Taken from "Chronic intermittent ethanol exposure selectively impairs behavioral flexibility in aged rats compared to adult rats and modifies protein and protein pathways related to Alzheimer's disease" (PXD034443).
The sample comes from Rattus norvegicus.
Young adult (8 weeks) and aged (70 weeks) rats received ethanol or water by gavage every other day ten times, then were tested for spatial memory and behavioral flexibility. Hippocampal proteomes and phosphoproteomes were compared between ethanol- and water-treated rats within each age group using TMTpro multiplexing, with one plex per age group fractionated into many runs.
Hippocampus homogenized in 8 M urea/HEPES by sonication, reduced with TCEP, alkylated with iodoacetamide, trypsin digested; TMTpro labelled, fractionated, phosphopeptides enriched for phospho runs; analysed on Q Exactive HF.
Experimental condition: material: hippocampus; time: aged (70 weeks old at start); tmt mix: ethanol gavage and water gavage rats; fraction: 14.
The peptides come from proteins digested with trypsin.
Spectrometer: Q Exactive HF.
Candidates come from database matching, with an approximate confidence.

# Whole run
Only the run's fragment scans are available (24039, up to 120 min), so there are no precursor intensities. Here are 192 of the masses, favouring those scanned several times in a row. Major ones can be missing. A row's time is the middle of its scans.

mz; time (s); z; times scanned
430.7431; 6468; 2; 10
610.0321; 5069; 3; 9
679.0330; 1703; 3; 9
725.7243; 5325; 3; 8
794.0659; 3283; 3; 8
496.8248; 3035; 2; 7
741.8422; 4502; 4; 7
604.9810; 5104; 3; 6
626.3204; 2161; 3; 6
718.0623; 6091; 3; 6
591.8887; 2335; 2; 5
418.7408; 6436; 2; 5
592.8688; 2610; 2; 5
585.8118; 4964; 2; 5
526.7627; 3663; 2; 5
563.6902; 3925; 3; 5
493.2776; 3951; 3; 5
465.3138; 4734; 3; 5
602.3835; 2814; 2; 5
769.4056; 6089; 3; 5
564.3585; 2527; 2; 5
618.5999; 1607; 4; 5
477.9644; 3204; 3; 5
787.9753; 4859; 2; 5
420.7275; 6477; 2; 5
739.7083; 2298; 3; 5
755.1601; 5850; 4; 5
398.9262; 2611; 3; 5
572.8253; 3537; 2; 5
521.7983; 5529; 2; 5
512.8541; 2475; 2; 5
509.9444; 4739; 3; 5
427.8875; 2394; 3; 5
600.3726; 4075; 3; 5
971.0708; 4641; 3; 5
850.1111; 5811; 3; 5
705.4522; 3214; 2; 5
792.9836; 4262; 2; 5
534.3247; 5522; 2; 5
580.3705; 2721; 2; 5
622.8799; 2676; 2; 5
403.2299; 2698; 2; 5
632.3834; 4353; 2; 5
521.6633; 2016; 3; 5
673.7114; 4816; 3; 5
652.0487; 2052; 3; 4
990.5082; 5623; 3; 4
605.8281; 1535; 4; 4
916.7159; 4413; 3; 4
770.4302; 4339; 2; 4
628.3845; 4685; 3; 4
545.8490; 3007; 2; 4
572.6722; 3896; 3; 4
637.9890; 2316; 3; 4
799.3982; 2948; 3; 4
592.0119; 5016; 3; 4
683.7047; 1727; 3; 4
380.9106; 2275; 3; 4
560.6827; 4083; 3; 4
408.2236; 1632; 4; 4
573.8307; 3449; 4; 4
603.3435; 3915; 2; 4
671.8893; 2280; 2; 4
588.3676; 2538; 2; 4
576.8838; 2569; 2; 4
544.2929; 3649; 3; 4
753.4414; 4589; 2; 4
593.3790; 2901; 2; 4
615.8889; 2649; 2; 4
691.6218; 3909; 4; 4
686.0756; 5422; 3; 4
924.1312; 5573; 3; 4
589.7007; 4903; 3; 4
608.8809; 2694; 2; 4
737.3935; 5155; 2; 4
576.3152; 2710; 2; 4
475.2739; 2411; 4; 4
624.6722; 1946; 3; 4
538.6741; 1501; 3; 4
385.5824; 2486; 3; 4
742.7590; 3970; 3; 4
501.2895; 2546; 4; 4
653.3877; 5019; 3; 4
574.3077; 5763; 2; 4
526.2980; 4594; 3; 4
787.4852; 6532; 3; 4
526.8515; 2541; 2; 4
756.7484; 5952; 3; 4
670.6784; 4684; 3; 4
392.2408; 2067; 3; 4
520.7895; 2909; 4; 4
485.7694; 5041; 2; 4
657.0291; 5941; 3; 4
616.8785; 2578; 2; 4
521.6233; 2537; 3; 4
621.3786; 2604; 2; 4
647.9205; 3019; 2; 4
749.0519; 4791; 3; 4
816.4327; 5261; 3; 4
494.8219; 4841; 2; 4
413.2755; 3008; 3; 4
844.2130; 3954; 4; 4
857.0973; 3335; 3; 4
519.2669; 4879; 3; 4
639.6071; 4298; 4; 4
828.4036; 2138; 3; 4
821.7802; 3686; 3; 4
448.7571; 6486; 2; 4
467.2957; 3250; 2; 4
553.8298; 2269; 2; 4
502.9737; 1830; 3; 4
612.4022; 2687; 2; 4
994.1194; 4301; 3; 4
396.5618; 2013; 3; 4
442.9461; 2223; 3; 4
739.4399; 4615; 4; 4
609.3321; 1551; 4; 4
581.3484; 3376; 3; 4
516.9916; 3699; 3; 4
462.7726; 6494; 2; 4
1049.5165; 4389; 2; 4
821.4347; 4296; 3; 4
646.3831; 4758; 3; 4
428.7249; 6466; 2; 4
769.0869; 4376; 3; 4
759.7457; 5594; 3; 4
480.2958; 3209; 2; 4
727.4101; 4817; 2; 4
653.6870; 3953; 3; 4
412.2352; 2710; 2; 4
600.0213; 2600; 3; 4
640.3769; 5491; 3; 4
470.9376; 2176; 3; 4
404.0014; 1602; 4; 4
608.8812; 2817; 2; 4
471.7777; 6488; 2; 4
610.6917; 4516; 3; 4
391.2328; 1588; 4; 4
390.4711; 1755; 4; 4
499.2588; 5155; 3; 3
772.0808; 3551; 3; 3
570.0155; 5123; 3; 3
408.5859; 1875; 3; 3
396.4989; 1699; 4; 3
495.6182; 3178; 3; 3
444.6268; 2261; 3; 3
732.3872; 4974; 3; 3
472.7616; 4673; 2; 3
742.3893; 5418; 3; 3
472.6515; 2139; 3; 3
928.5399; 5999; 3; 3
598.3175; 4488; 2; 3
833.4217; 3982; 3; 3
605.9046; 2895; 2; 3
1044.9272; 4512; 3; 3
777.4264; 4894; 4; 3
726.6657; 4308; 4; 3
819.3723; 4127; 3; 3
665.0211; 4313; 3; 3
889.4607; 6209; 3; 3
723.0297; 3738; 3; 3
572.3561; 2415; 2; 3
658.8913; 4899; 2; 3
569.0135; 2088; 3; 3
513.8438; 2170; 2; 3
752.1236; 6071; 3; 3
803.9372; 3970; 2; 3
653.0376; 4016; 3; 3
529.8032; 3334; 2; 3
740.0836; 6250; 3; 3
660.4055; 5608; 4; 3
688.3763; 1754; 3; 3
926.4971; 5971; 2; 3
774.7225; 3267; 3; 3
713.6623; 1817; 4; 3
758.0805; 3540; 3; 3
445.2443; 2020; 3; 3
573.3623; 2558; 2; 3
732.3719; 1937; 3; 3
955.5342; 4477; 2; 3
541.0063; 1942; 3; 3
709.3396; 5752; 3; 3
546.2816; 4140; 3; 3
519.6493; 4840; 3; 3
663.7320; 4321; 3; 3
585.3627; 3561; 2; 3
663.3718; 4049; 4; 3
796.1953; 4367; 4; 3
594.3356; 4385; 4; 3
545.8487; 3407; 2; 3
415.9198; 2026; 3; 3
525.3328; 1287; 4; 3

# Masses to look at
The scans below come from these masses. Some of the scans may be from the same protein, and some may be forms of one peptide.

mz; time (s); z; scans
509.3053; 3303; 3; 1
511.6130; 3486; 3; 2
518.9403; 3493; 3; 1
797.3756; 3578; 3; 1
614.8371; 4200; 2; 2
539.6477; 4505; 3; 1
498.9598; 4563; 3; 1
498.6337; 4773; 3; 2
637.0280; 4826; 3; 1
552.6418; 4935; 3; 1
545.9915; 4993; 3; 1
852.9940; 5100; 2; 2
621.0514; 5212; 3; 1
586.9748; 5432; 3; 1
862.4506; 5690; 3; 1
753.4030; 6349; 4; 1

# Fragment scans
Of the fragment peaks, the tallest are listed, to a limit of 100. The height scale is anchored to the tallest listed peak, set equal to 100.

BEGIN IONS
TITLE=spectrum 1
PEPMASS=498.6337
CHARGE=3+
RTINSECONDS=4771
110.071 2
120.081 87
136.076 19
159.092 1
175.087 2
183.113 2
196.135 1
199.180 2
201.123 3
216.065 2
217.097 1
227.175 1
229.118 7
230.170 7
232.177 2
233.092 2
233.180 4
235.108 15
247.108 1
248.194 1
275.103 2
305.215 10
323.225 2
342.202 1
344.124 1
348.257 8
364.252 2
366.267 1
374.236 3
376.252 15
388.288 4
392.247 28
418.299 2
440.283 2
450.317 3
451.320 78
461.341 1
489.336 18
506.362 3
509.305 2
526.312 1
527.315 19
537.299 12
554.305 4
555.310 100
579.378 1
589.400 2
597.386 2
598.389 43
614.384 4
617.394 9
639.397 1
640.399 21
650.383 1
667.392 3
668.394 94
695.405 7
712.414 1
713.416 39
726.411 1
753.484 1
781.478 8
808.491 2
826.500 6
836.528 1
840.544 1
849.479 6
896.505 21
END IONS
ID: [TMTpro]-SYLLDFK[TMTpro], probability 99%
Source protein: 5'-AMP-activated protein kinase catalytic subunit alpha-2 (Prkaa2, Q09137)
Assigned peaks: {"120.081": "immonium F", "136.076": "immonium Y", "199.180": "int LL-28", "201.123": "int LD-28", "227.175": "int LL", "229.118": "int LD", "305.215": "intact tag", "342.202": "int LLD", "364.252": "a1", "392.247": "b1", "451.320": "y1", "527.315": "a2", "537.299": "b2-18", "555.310": "b2", "598.389": "y2", "640.399": "a3", "650.383": "b3-18", "668.394": "b3", "695.405": "y3-18", "713.416": "y3", "753.484": "a4", "781.478": "b4", "808.491": "y4-18", "826.500": "y4", "896.505": "b5"}

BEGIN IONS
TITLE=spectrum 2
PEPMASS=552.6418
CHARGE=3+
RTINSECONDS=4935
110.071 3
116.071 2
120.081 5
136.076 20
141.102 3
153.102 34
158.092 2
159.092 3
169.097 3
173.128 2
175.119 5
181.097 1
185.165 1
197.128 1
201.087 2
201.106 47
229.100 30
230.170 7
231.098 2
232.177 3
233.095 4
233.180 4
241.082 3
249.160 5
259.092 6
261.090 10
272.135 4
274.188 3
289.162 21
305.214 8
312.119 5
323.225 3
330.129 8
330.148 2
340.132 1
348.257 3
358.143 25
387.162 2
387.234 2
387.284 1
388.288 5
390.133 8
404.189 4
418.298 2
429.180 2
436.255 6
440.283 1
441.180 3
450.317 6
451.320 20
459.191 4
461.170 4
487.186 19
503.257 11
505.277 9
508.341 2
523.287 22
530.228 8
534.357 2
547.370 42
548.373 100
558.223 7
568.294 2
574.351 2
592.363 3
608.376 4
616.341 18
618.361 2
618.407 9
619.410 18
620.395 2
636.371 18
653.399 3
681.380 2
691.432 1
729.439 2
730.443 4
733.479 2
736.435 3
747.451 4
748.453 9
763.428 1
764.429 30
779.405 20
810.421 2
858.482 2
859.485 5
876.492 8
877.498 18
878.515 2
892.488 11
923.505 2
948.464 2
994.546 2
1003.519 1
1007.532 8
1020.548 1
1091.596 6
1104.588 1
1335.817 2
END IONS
ID: [TMTpro]-MSLQLYLVDNR, probability 99%
Source protein: 5'-AMP-activated protein kinase catalytic subunit alpha-2 (Prkaa2, Q09137)
Assigned peaks: {"136.076": "immonium Y", "158.092": "y1-17", "175.119": "y1", "272.135": "y2-17", "289.162": "y2", "305.214": "intact tag", "387.162": "y3-17", "404.189": "y3", "436.255": "b1", "503.257": "y4", "505.277": "b2-18", "523.287": "b2", "608.376": "a3", "616.341": "y5", "618.361": "b3-18", "636.371": "b3", "736.435": "a4", "764.429": "b4", "779.405": "y6", "892.488": "y7", "1003.519": "y8-17", "1020.548": "y8"}

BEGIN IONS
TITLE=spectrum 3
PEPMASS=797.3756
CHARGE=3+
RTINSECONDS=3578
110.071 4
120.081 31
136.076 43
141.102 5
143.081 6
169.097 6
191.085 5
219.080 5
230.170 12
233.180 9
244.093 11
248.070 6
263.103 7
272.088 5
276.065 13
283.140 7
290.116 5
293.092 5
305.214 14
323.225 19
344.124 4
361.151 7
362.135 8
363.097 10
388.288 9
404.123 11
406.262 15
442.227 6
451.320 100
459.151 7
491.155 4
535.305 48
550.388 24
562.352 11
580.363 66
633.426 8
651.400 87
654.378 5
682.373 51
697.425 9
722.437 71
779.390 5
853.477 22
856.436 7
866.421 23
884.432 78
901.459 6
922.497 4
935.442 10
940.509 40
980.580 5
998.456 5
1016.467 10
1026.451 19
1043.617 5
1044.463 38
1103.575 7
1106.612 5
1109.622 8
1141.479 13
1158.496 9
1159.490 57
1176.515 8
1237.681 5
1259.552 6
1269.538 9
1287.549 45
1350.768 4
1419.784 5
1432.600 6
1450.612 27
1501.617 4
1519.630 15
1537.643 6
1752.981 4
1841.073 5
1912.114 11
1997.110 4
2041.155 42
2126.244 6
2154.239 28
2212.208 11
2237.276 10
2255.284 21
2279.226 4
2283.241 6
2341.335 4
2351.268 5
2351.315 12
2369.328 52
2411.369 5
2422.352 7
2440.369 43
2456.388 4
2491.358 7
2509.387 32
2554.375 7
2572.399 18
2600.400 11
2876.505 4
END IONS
ID: [TMTpro]-TEFDSC[Carbamidomethyl]DQYSMAAEK[TMTpro], probability 99%
Source protein: ARFGEF family member 3 (Arfgef3, D3ZF86)
Assigned peaks: {"120.081": "immonium F", "136.076": "immonium Y", "143.081": "int AA", "191.085": "int SM-28", "219.080": "int SM", "244.093": "int DQ", "248.070": "int SC[Carbamidomethyl]", "263.103": "int FD", "276.065": "int C[Carbamidomethyl]D", "290.116": "int SMA", "305.214": "intact tag", "361.151": "int SMAA", "363.097": "int DSC[Carbamidomethyl]", "404.123": "int C[Carbamidomethyl]DQ", "406.262": "b1", "451.320": "y1", "491.155": "int SC[Carbamidomethyl]DQ", "535.305": "b2", "562.352": "y2-18", "580.363": "y2", "651.400": "y3", "654.378": "a3", "682.373": "b3", "722.437": "y4", "779.390": "b4-18", "853.477": "y5", "856.436": "a5", "866.421": "b5-18", "884.432": "b5", "922.497": "y6-18", "940.509": "y6", "1016.467": "a6", "1026.451": "b6-18", "1044.463": "b6", "1103.575": "y7", "1141.479": "b7-18", "1159.490": "b7", "1259.552": "a8", "1269.538": "b8-18", "1287.549": "b8", "1432.600": "b9-18", "1450.612": "b9", "1519.630": "b10-18", "1537.643": "b10"}

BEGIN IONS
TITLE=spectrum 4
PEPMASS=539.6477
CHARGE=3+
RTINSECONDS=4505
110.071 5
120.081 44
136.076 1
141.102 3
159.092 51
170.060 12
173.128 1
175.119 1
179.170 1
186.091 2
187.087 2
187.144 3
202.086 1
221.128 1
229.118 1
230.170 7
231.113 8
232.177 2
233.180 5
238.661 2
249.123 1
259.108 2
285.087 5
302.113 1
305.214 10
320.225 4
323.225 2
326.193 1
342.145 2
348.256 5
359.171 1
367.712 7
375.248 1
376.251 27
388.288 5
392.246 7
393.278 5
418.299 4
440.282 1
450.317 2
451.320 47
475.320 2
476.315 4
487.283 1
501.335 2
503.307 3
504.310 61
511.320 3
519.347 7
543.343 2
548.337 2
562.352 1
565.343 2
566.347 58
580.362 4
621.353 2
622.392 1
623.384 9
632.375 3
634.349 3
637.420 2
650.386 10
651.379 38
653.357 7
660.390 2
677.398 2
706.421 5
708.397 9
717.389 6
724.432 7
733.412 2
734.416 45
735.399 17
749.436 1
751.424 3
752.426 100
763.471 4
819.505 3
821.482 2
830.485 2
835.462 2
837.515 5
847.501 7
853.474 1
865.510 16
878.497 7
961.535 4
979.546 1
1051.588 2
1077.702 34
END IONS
ID: [TMTpro]-AQFTIWDK[TMTpro], probability 99%
Source protein: Mitochondrial ribosomal protein L39 (Mrpl39, A0A8I6A9P7)
Assigned peaks: {"120.081": "immonium F", "159.092": "immonium W", "221.128": "int FT-28", "231.113": "int FT-18", "249.123": "int FT", "302.113": "int WD", "305.214": "intact tag", "348.256": "a1", "367.712": "y3-18^2", "376.251": "b1", "451.320": "y1", "476.315": "a2", "487.283": "b2-17", "504.310": "b2", "548.337": "y2-18", "566.347": "y2", "623.384": "a3", "634.349": "b3-17", "651.379": "b3", "724.432": "a4", "734.416": "b4-18", "735.399": "b4-17", "752.426": "b4", "837.515": "a5", "847.501": "b5-18", "865.510": "b5", "1051.588": "b6"}

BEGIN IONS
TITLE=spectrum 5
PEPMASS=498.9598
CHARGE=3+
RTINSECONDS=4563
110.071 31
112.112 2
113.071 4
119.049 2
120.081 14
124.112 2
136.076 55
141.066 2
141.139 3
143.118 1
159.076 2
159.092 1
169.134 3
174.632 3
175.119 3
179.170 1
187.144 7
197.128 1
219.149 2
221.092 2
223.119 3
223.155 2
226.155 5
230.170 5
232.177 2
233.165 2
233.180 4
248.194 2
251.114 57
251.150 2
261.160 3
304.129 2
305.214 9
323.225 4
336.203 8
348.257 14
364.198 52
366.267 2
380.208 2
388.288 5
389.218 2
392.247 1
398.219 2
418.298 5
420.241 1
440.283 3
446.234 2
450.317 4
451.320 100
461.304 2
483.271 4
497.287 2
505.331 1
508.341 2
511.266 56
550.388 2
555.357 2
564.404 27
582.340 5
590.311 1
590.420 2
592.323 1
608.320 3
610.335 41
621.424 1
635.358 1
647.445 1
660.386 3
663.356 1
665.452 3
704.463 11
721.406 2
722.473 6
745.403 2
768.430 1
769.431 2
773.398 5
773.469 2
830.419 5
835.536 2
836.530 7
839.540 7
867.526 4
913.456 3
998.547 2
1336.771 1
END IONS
ID: [Acetyl]-AHIFVYGTLK[TMTpro], probability 99%
Source protein: Gamma-glutamylaminecyclotransferase (Ggact, Q4KM86)
Assigned peaks: {"110.071": "immonium H", "120.081": "immonium F", "136.076": "immonium Y", "141.066": "int GT-18", "159.076": "int GT", "221.092": "int YG", "223.119": "a2", "223.155": "int HI-28", "233.165": "int IF-28", "251.114": "b2", "251.150": "int HI", "261.160": "int IF", "305.214": "intact tag", "336.203": "a3", "364.198": "b3", "398.219": "int HIF", "451.320": "y1", "483.271": "a4", "497.287": "int HIFV", "511.266": "b4", "564.404": "y2", "582.340": "a5", "592.323": "b5-18", "610.335": "b5", "647.445": "y3-18", "665.452": "y3", "704.463": "y4-18", "722.473": "y4", "745.403": "a6", "773.398": "b6", "830.419": "b7", "867.526": "y5-18", "913.456": "b8-18"}

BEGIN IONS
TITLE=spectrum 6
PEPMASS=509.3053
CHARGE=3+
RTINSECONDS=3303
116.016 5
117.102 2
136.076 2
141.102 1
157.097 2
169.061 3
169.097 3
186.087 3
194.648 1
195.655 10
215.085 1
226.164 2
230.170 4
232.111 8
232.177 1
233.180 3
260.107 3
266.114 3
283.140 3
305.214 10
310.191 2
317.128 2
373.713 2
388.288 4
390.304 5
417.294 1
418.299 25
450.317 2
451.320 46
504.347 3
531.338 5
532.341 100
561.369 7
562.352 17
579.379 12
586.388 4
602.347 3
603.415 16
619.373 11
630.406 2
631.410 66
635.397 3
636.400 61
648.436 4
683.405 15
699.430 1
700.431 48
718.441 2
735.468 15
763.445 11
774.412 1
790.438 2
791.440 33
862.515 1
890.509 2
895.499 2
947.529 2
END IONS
ID: [TMTpro]-INVC[Carbamidomethyl]VGQK[TMTpro], probability 99%
Source protein: WD repeat-containing protein 37 (Wdr37, A0ABK0LE87)
Assigned peaks: {"157.097": "int VG", "186.087": "int GQ", "226.164": "y1^2", "232.111": "int VC[Carbamidomethyl]-28", "260.107": "int VC[Carbamidomethyl]", "305.214": "intact tag", "310.191": "y3-17^2", "317.128": "int C[Carbamidomethyl]VG", "390.304": "a1", "418.299": "b1", "451.320": "y1", "504.347": "a2", "532.341": "b2", "561.369": "y2-18", "562.352": "y2-17", "579.379": "y2", "603.415": "a3", "619.373": "y3-17", "631.410": "b3", "636.400": "y3", "718.441": "y4-17", "735.468": "y4", "763.445": "a4", "774.412": "b4-17", "791.440": "b4", "862.515": "a5", "890.509": "b5", "895.499": "y5", "947.529": "b6"}

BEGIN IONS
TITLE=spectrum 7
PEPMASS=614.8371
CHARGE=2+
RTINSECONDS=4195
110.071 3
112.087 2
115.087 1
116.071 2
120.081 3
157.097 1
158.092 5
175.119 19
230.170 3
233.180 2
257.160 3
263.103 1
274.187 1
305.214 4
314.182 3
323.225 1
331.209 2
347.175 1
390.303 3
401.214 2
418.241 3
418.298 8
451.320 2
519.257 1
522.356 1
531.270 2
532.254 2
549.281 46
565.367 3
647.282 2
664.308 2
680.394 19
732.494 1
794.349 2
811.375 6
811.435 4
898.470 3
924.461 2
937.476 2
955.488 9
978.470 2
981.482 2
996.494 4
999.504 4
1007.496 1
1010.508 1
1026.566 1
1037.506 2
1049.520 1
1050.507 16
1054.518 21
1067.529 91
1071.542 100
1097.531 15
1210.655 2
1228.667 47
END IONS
ID: [TMTpro]-LFDMSGVR, probability 99%
Source protein: WD repeat-containing protein 37 (Wdr37, A0ABK0LE87)
Assigned peaks: {"112.087": "immonium R-17", "120.081": "immonium F", "158.092": "y1-17", "175.119": "y1", "257.160": "y2-17", "274.187": "y2", "305.214": "intact tag", "314.182": "y3-17", "331.209": "y3", "390.303": "a1", "401.214": "y4-17", "418.241": "y4", "418.298": "b1", "531.270": "y5-18", "532.254": "y5-17", "549.281": "y5", "565.367": "b2", "647.282": "y6-17", "664.308": "y6", "680.394": "b3", "794.349": "y7-17", "811.375": "y7", "811.435": "b4", "898.470": "b5", "937.476": "b6-18", "955.488": "b6", "1228.667": "p"}

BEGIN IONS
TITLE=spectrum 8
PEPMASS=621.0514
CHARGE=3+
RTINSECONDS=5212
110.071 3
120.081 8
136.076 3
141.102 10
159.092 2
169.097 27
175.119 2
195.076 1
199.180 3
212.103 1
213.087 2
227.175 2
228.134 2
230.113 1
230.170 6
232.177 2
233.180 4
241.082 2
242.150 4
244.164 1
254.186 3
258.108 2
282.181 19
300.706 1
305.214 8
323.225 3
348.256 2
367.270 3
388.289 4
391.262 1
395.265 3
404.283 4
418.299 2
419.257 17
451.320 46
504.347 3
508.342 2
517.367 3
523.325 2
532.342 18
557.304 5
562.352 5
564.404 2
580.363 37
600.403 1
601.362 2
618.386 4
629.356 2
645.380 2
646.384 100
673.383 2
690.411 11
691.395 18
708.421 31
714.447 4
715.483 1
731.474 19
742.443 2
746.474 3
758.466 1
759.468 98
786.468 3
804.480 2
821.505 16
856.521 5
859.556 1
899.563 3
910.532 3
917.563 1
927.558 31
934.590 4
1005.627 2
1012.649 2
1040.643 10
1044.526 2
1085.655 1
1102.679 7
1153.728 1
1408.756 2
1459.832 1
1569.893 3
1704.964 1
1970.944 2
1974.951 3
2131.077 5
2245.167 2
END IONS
ID: [TMTpro]-NINIPALLQEK[TMTpro], probability 99%
Source protein: WD repeat-containing protein 37 (Wdr37, A0ABK0LE87)
Assigned peaks: {"141.102": "int PA-28", "169.097": "int PA", "199.180": "int LL-28", "227.175": "int LL", "228.134": "int IN", "230.113": "int QE-28", "242.150": "int LQ", "258.108": "int QE", "282.181": "int IPA", "305.214": "intact tag", "391.262": "a1", "395.265": "int IPAL", "419.257": "b1", "451.320": "y1", "504.347": "a2", "523.325": "int PALLQ", "532.342": "b2", "562.352": "y2-18", "580.363": "y2", "618.386": "a3", "629.356": "b3-17", "646.384": "b3", "690.411": "y3-18", "691.395": "y3-17", "708.421": "y3", "731.474": "a4", "742.443": "b4-17", "759.468": "b4", "804.480": "y4-17", "821.505": "y4", "856.521": "b5", "899.563": "a6", "910.532": "b6-17", "917.563": "y5-17", "927.558": "b6", "934.590": "y5", "1005.627": "y6", "1012.649": "a7", "1040.643": "b7", "1085.655": "y7-17", "1102.679": "y7", "1153.728": "b8"}

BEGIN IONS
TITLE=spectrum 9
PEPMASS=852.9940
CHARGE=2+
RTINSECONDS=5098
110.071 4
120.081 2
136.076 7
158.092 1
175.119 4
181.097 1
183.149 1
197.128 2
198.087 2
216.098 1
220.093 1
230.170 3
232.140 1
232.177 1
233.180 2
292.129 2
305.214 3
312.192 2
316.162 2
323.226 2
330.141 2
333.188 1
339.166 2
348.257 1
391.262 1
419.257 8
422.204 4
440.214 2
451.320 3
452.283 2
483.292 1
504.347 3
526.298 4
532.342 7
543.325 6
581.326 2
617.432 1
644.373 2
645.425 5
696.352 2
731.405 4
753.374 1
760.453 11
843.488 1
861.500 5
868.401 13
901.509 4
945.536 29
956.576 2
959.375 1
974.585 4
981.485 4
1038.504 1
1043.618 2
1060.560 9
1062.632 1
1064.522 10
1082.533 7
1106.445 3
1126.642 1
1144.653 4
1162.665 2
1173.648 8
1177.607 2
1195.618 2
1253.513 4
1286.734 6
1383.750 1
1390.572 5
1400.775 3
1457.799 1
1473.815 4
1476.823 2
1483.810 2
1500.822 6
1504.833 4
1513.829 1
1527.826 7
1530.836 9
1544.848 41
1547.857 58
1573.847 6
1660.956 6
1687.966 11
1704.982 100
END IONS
ID: [TMTpro]-NLIDTLSTPLTGR, probability 99%
Source protein: ARFGEF family member 3 (Arfgef3, D3ZF86)
Assigned peaks: {"158.092": "y1-17", "175.119": "y1", "232.140": "y2", "305.214": "intact tag", "312.192": "int TPL", "316.162": "y3-17", "333.188": "y3", "391.262": "a1", "419.257": "b1", "504.347": "a2", "526.298": "y5-17", "532.342": "b2", "543.325": "y5", "617.432": "a3", "644.373": "y6", "645.425": "b3", "731.405": "y7", "760.453": "b4", "843.488": "b5-18", "861.500": "b5", "945.536": "y9", "956.576": "b6-18", "974.585": "b6", "1060.560": "y10", "1144.653": "b8-18", "1162.665": "b8", "1173.648": "y11", "1286.734": "y12", "1704.982": "p"}

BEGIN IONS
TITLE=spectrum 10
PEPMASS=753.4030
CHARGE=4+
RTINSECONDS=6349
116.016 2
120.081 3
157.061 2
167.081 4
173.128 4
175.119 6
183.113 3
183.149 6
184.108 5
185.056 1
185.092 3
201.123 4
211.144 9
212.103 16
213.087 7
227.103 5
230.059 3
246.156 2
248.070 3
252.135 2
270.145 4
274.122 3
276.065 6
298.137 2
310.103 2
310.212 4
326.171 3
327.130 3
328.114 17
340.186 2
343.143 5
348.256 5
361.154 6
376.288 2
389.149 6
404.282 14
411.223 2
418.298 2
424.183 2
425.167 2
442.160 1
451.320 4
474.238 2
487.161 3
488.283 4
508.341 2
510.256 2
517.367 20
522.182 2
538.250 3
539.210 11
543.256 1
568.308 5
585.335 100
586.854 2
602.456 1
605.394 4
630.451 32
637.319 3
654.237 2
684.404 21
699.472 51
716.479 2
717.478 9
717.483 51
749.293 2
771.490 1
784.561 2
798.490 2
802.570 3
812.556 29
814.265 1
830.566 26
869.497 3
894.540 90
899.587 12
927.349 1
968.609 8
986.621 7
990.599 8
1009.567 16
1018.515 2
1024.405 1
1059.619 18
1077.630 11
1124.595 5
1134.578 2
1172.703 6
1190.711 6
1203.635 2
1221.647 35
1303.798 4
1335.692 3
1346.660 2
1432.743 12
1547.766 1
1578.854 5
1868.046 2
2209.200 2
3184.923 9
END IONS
ID: [TMTpro]-VLLSIC[Carbamidomethyl]SLLC[Carbamidomethyl]DPNPDDPLVPEIAR, probability 99%
Source protein: Ubiquitin-conjugating enzyme E2 D2 (Ube2d2, P62839) (or a close relative)
Assigned peaks: {"173.128": "int LS-28", "175.119": "y1", "183.113": "int LS-18", "183.149": "int PL-28", "184.108": "int PN-28", "185.092": "int DP-28", "201.123": "int LS", "211.144": "int PL", "212.103": "int PN", "213.087": "int DP", "227.103": "int PE", "230.059": "int C[Carbamidomethyl]S-18", "246.156": "y2", "248.070": "int C[Carbamidomethyl]S", "274.122": "int IC[Carbamidomethyl]", "276.065": "int C[Carbamidomethyl]D", "310.212": "int PLV", "326.171": "int DPL", "327.130": "int DPN", "328.114": "int PDD", "340.186": "int PEI", "343.143": "int SIC[Carbamidomethyl]-18", "361.154": "int SIC[Carbamidomethyl]", "376.288": "a1", "389.149": "int LC[Carbamidomethyl]D", "404.282": "b1", "411.223": "int PEIA", "424.183": "int DPNP", "425.167": "int PDDP", "442.160": "int NPDD", "474.238": "int LSIC[Carbamidomethyl]", "487.161": "int C[Carbamidomethyl]DPN", "488.283": "y4", "517.367": "b2", "538.250": "int PDDPL", "539.210": "int PNPDD", "568.308": "y5-17", "585.335": "y5", "602.456": "a3", "630.451": "b3", "637.319": "int PDDPLV", "684.404": "y6", "699.472": "b4-18", "717.483": "b4", "802.570": "a5", "812.556": "b5-18", "830.566": "b5", "894.540": "y8", "990.599": "b6", "1009.567": "y9", "1059.619": "b7-18", "1077.630": "b7", "1124.595": "y10", "1172.703": "b8-18", "1190.711": "b8", "1203.635": "y11-18", "1221.647": "y11", "1303.798": "b9", "1335.692": "y12", "1432.743": "y13", "1547.766": "y14", "1578.854": "b11"}

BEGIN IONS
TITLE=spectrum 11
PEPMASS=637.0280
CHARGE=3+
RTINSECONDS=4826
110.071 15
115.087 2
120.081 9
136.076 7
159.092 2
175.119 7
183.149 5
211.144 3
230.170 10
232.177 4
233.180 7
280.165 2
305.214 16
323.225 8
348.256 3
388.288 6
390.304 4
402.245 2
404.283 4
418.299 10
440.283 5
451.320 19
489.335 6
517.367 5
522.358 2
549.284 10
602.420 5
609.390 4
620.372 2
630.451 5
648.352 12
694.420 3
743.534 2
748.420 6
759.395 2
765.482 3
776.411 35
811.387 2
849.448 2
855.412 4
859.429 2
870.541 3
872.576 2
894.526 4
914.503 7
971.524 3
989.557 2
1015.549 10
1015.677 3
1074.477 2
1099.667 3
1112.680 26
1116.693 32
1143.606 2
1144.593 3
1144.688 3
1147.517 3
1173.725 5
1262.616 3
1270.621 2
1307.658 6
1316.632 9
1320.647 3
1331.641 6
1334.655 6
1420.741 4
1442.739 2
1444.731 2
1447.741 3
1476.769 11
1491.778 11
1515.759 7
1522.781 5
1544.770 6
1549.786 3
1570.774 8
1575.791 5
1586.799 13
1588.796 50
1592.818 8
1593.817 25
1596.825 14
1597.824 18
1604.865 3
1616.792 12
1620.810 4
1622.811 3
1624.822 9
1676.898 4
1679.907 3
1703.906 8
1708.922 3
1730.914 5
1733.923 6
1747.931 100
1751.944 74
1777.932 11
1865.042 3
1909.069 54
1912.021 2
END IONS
ID: no peptide assigned

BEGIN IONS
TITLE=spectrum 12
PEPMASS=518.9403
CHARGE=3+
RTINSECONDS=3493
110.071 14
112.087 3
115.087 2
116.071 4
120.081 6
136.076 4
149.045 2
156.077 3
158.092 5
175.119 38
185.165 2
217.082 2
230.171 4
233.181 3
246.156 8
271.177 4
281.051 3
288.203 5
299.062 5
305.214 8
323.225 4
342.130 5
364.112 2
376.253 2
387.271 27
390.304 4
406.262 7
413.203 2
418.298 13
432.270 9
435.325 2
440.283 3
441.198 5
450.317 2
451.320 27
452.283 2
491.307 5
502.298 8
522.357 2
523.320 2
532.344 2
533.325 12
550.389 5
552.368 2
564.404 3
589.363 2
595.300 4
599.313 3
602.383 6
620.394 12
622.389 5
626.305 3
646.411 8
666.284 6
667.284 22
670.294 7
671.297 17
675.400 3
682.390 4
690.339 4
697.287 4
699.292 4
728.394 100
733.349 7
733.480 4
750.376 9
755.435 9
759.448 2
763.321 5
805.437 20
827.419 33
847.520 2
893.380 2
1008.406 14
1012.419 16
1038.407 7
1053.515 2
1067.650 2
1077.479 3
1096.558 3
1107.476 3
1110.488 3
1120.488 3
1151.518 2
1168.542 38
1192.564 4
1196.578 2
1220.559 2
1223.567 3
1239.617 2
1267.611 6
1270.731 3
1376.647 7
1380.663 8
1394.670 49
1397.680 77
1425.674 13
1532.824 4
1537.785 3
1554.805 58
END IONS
ID: [TMTpro]-LNGTDPEDVIR and a sodium ion in place of a proton (+21.982 Da), position not fixed by the fragments, probability 90%
Source protein: Myosin regulatory light chain RLC-A (Rlc-a, P13832) (or a close relative)
Assigned peaks: {"112.087": "immonium R-17", "158.092": "y1-17", "175.119": "y1", "271.177": "y2-17", "288.203": "y2", "305.214": "intact tag", "342.130": "int PED", "364.112": "int D[Cation:Na]PE", "387.271": "y3", "390.304": "a1", "418.298": "b1", "441.198": "int PEDV", "502.298": "y4", "532.344": "b2", "589.363": "b3", "728.394": "y6", "827.419": "b5", "1053.515": "b7", "1120.488": "y10-17", "1151.518": "b8-17", "1168.542": "b8", "1239.617": "a9", "1267.611": "b9", "1554.805": "p"}

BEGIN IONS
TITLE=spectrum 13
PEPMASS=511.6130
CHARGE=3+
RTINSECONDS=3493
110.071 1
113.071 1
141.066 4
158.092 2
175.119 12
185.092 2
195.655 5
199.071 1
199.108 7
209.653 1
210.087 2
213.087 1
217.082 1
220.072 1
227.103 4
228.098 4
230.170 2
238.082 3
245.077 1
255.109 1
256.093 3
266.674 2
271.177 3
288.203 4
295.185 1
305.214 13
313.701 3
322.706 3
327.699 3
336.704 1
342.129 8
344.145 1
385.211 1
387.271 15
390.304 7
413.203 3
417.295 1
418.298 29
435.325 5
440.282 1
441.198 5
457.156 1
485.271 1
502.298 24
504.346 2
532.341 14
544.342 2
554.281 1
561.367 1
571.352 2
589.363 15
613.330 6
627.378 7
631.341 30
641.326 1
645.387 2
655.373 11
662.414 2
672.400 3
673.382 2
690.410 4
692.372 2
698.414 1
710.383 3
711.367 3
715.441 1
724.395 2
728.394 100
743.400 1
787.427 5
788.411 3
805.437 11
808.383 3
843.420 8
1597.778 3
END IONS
Against scan 12, the neutral mass is about 21.98 Da lighter. Recurring here: that scan's b1, b2, b3, y1, y2, y3, y4 and y6. Shifted by that mass: that scan's b5 to 805.437.
ID: [TMTpro]-LNGTDPEDVIR, probability 99%
Source protein: Myosin regulatory light chain RLC-A (Rlc-a, P13832) (or a close relative)
Assigned peaks: {"158.092": "y1-17", "175.119": "y1", "185.092": "int DP-28", "199.071": "int TD-18", "199.108": "int PE-28", "213.087": "int DP", "217.082": "int TD", "227.103": "int PE", "245.077": "int ED", "271.177": "y2-17", "288.203": "y2", "305.214": "intact tag", "342.129": "int DPE", "344.145": "int EDV", "387.271": "y3", "390.304": "a1", "418.298": "b1", "441.198": "int PEDV", "457.156": "int DPED", "485.271": "y4-17", "502.298": "y4", "504.346": "a2", "532.341": "b2", "554.281": "int PEDVI", "561.367": "a3", "571.352": "b3-18", "589.363": "b3", "613.330": "y5-18", "631.341": "y5", "662.414": "a4", "672.400": "b4-18", "673.382": "b4-17", "690.410": "b4", "710.383": "y6-18", "711.367": "y6-17", "728.394": "y6", "787.427": "b5-18", "788.411": "b5-17", "805.437": "b5", "843.420": "y7"}

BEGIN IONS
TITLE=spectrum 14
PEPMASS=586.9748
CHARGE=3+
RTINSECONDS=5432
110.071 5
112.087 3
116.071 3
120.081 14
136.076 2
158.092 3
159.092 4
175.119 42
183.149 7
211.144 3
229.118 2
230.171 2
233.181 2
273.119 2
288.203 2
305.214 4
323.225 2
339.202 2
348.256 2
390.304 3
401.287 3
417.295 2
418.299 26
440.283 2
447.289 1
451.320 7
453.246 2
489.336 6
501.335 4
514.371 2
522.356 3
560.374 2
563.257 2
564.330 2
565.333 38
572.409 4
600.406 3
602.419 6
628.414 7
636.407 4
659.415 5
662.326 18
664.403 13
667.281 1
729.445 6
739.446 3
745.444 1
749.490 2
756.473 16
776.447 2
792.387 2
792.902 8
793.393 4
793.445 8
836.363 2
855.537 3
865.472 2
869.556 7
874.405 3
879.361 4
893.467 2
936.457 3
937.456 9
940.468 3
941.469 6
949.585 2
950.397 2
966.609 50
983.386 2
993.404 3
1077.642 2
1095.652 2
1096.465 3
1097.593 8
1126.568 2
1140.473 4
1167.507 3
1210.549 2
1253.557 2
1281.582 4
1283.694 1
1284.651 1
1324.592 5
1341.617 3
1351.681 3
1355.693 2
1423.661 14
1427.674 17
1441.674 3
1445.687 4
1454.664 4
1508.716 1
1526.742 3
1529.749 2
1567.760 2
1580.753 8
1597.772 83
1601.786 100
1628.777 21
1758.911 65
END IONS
ID: [TMTpro]-LALFNPDVSWDR with a sodium ion in place of a proton (+21.982 Da) (unlocalised), probability 90%
Source protein: Cytochrome c oxidase subunit NDUFA4 (Ndufa4, A6IDY9)
Assigned peaks: {"112.087": "immonium R-17", "120.081": "immonium F", "158.092": "y1-17", "159.092": "immonium W", "175.119": "y1", "273.119": "y2-17", "305.214": "intact tag", "390.304": "a1", "418.299": "b1", "489.336": "b2", "563.257": "y4", "602.419": "b3", "662.326": "y5", "749.490": "b4", "879.361": "y7-17", "993.404": "y8-17", "1097.593": "b7", "1140.473": "y9-17", "1253.557": "y10-17", "1283.694": "b9", "1324.592": "y11-17", "1341.617": "y11", "1567.760": "b11-17", "1758.911": "p"}

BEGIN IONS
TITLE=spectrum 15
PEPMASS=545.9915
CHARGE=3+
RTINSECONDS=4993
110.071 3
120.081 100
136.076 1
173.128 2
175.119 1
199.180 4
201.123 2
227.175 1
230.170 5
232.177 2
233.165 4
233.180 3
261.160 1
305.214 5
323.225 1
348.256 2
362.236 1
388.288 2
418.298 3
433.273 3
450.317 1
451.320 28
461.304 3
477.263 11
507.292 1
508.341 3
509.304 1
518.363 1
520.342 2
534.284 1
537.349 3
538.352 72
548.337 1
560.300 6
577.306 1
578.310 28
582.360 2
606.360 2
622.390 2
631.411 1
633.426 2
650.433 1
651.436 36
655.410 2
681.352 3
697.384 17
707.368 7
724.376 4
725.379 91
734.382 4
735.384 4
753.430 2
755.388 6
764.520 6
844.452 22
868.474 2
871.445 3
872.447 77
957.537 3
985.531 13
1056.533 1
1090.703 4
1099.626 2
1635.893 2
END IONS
ID: [TMTpro]-GDTFFIISK[TMTpro], probability 99%
Source protein: cGMP-dependent protein kinase (Prkg1, A0A8I6A9E8)
Assigned peaks: {"120.081": "immonium F", "173.128": "int IS-28", "199.180": "int II-28", "201.123": "int IS", "227.175": "int II", "233.165": "int FI-28", "261.160": "int FI", "305.214": "intact tag", "362.236": "b1", "451.320": "y1", "477.263": "b2", "520.342": "y2-18", "538.352": "y2", "560.300": "b3-18", "578.310": "b3", "633.426": "y3-18", "651.436": "y3", "697.384": "a4", "707.368": "b4-18", "725.379": "b4", "764.520": "y4", "844.452": "a5", "872.447": "b5", "957.537": "a6", "985.531": "b6"}

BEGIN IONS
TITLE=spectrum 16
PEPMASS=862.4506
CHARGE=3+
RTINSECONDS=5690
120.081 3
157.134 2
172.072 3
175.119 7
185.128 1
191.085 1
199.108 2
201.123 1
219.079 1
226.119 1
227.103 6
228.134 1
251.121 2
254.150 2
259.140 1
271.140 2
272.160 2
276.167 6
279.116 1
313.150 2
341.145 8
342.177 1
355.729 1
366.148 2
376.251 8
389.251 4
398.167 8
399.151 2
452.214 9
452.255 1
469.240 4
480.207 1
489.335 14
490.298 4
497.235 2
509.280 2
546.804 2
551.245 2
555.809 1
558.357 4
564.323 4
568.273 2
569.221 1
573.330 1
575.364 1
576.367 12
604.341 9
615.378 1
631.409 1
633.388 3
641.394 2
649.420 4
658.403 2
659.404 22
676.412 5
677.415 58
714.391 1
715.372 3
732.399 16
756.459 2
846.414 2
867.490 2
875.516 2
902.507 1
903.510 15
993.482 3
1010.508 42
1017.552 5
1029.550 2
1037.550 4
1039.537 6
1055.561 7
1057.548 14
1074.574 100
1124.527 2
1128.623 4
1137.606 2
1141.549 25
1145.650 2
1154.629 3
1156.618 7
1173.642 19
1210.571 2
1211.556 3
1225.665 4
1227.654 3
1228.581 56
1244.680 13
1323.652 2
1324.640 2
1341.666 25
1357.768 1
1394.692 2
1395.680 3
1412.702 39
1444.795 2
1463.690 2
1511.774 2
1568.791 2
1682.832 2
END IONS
ID: [TMTpro]-ALSTPENGVALSMFMQNTLTR, probability 99%
Source protein: Ethylmalonyl-CoA decarboxylase (Echdc1, Q6AYG5)
Assigned peaks: {"120.081": "immonium F", "157.134": "int AL-28", "172.072": "int NG", "175.119": "y1", "185.128": "int AL", "191.085": "int SM-28", "199.108": "int TP", "201.123": "int LS", "219.079": "int SM", "227.103": "int PE", "228.134": "int GVA", "251.121": "int MF-28", "254.150": "int ALS-18", "259.140": "y2-17", "271.140": "int NGV", "272.160": "int ALS", "276.167": "y2", "279.116": "int MF", "341.145": "int PEN", "342.177": "int NGVA", "366.148": "int SMF", "376.251": "b1", "389.251": "y3", "398.167": "int PENG", "489.335": "b2", "490.298": "y4", "497.235": "int PENGV", "558.357": "b3-18", "568.273": "int PENGVA", "576.367": "b3", "604.341": "y5", "649.420": "a4", "659.404": "b4-18", "677.415": "b4", "714.391": "y6-18", "715.372": "y6-17", "732.399": "y6", "756.459": "b5-18", "846.414": "y7-17", "875.516": "a6", "903.510": "b6", "993.482": "y8-17", "1010.508": "y8", "1017.552": "b7", "1057.548": "b8-17", "1074.574": "b8", "1124.527": "y9-17", "1141.549": "y9", "1145.650": "a9", "1156.618": "b9-17", "1173.642": "b9", "1210.571": "y10-18", "1211.556": "y10-17", "1227.654": "b10-17", "1228.581": "y10", "1244.680": "b10", "1323.652": "y11-18", "1324.640": "y11-17", "1341.666": "y11", "1357.768": "b11", "1394.692": "y12-18", "1395.680": "y12-17", "1412.702": "y12", "1444.795": "b12", "1511.774": "y13", "1568.791": "y14", "1682.832": "y15"}

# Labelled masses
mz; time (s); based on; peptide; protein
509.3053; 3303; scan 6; [TMTpro]-INVC[Carbamidomethyl]VGQK[TMTpro]; Wdr37
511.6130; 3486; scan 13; [TMTpro]-LNGTDPEDVIR; Rlc-a (or a close relative)
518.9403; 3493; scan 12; [TMTpro]-LNGTDPEDVIR + a sodium ion in place of a proton (+21.982 Da) (site open); Rlc-a (or a close relative)
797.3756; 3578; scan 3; [TMTpro]-TEFDSC[Carbamidomethyl]DQYSMAAEK[TMTpro]; Arfgef3
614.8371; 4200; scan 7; [TMTpro]-LFDMSGVR; Wdr37
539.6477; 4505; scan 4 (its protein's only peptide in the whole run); [TMTpro]-AQFTIWDK[TMTpro]; Mrpl39 (rests on one peptide)
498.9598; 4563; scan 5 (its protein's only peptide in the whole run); [Acetyl]-AHIFVYGTLK[TMTpro]; Ggact (rests on one peptide)
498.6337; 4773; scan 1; [TMTpro]-SYLLDFK[TMTpro]; Prkaa2
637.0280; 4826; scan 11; unknown; -
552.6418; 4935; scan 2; [TMTpro]-MSLQLYLVDNR; Prkaa2
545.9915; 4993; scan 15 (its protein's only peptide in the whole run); [TMTpro]-GDTFFIISK[TMTpro]; Prkg1 (rests on one peptide)
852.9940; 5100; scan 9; [TMTpro]-NLIDTLSTPLTGR; Arfgef3
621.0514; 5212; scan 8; [TMTpro]-NINIPALLQEK[TMTpro]; Wdr37
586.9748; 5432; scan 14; [TMTpro]-LALFNPDVSWDR + a sodium ion in place of a proton (+21.982 Da) (site open); Ndufa4
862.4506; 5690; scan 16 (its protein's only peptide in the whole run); [TMTpro]-ALSTPENGVALSMFMQNTLTR; Echdc1 (rests on one peptide)
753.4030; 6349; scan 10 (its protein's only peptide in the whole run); [TMTpro]-VLLSIC[Carbamidomethyl]SLLC[Carbamidomethyl]DPNPDDPLVPEIAR; Ube2d2 (or a close relative) (rests on one peptide)

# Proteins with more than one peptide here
- Scans 1 and 2: 2 peptides of 5'-AMP-activated protein kinase catalytic subunit alpha-2 (Prkaa2, Q09137). These scans cover residues 453-470 of its 552 residues.
- Scans 3 and 9: 2 peptides of ARFGEF family member 3 (Arfgef3, D3ZF86). These scans cover residues 567-581 and 832-844 of its 2135 residues.
- Scans 6, 7 and 8: 3 peptides of WD repeat-containing protein 37 (Wdr37, A0ABK0LE87). These scans cover residues 416-423, 436-443 and 486-496 of its 496 residues.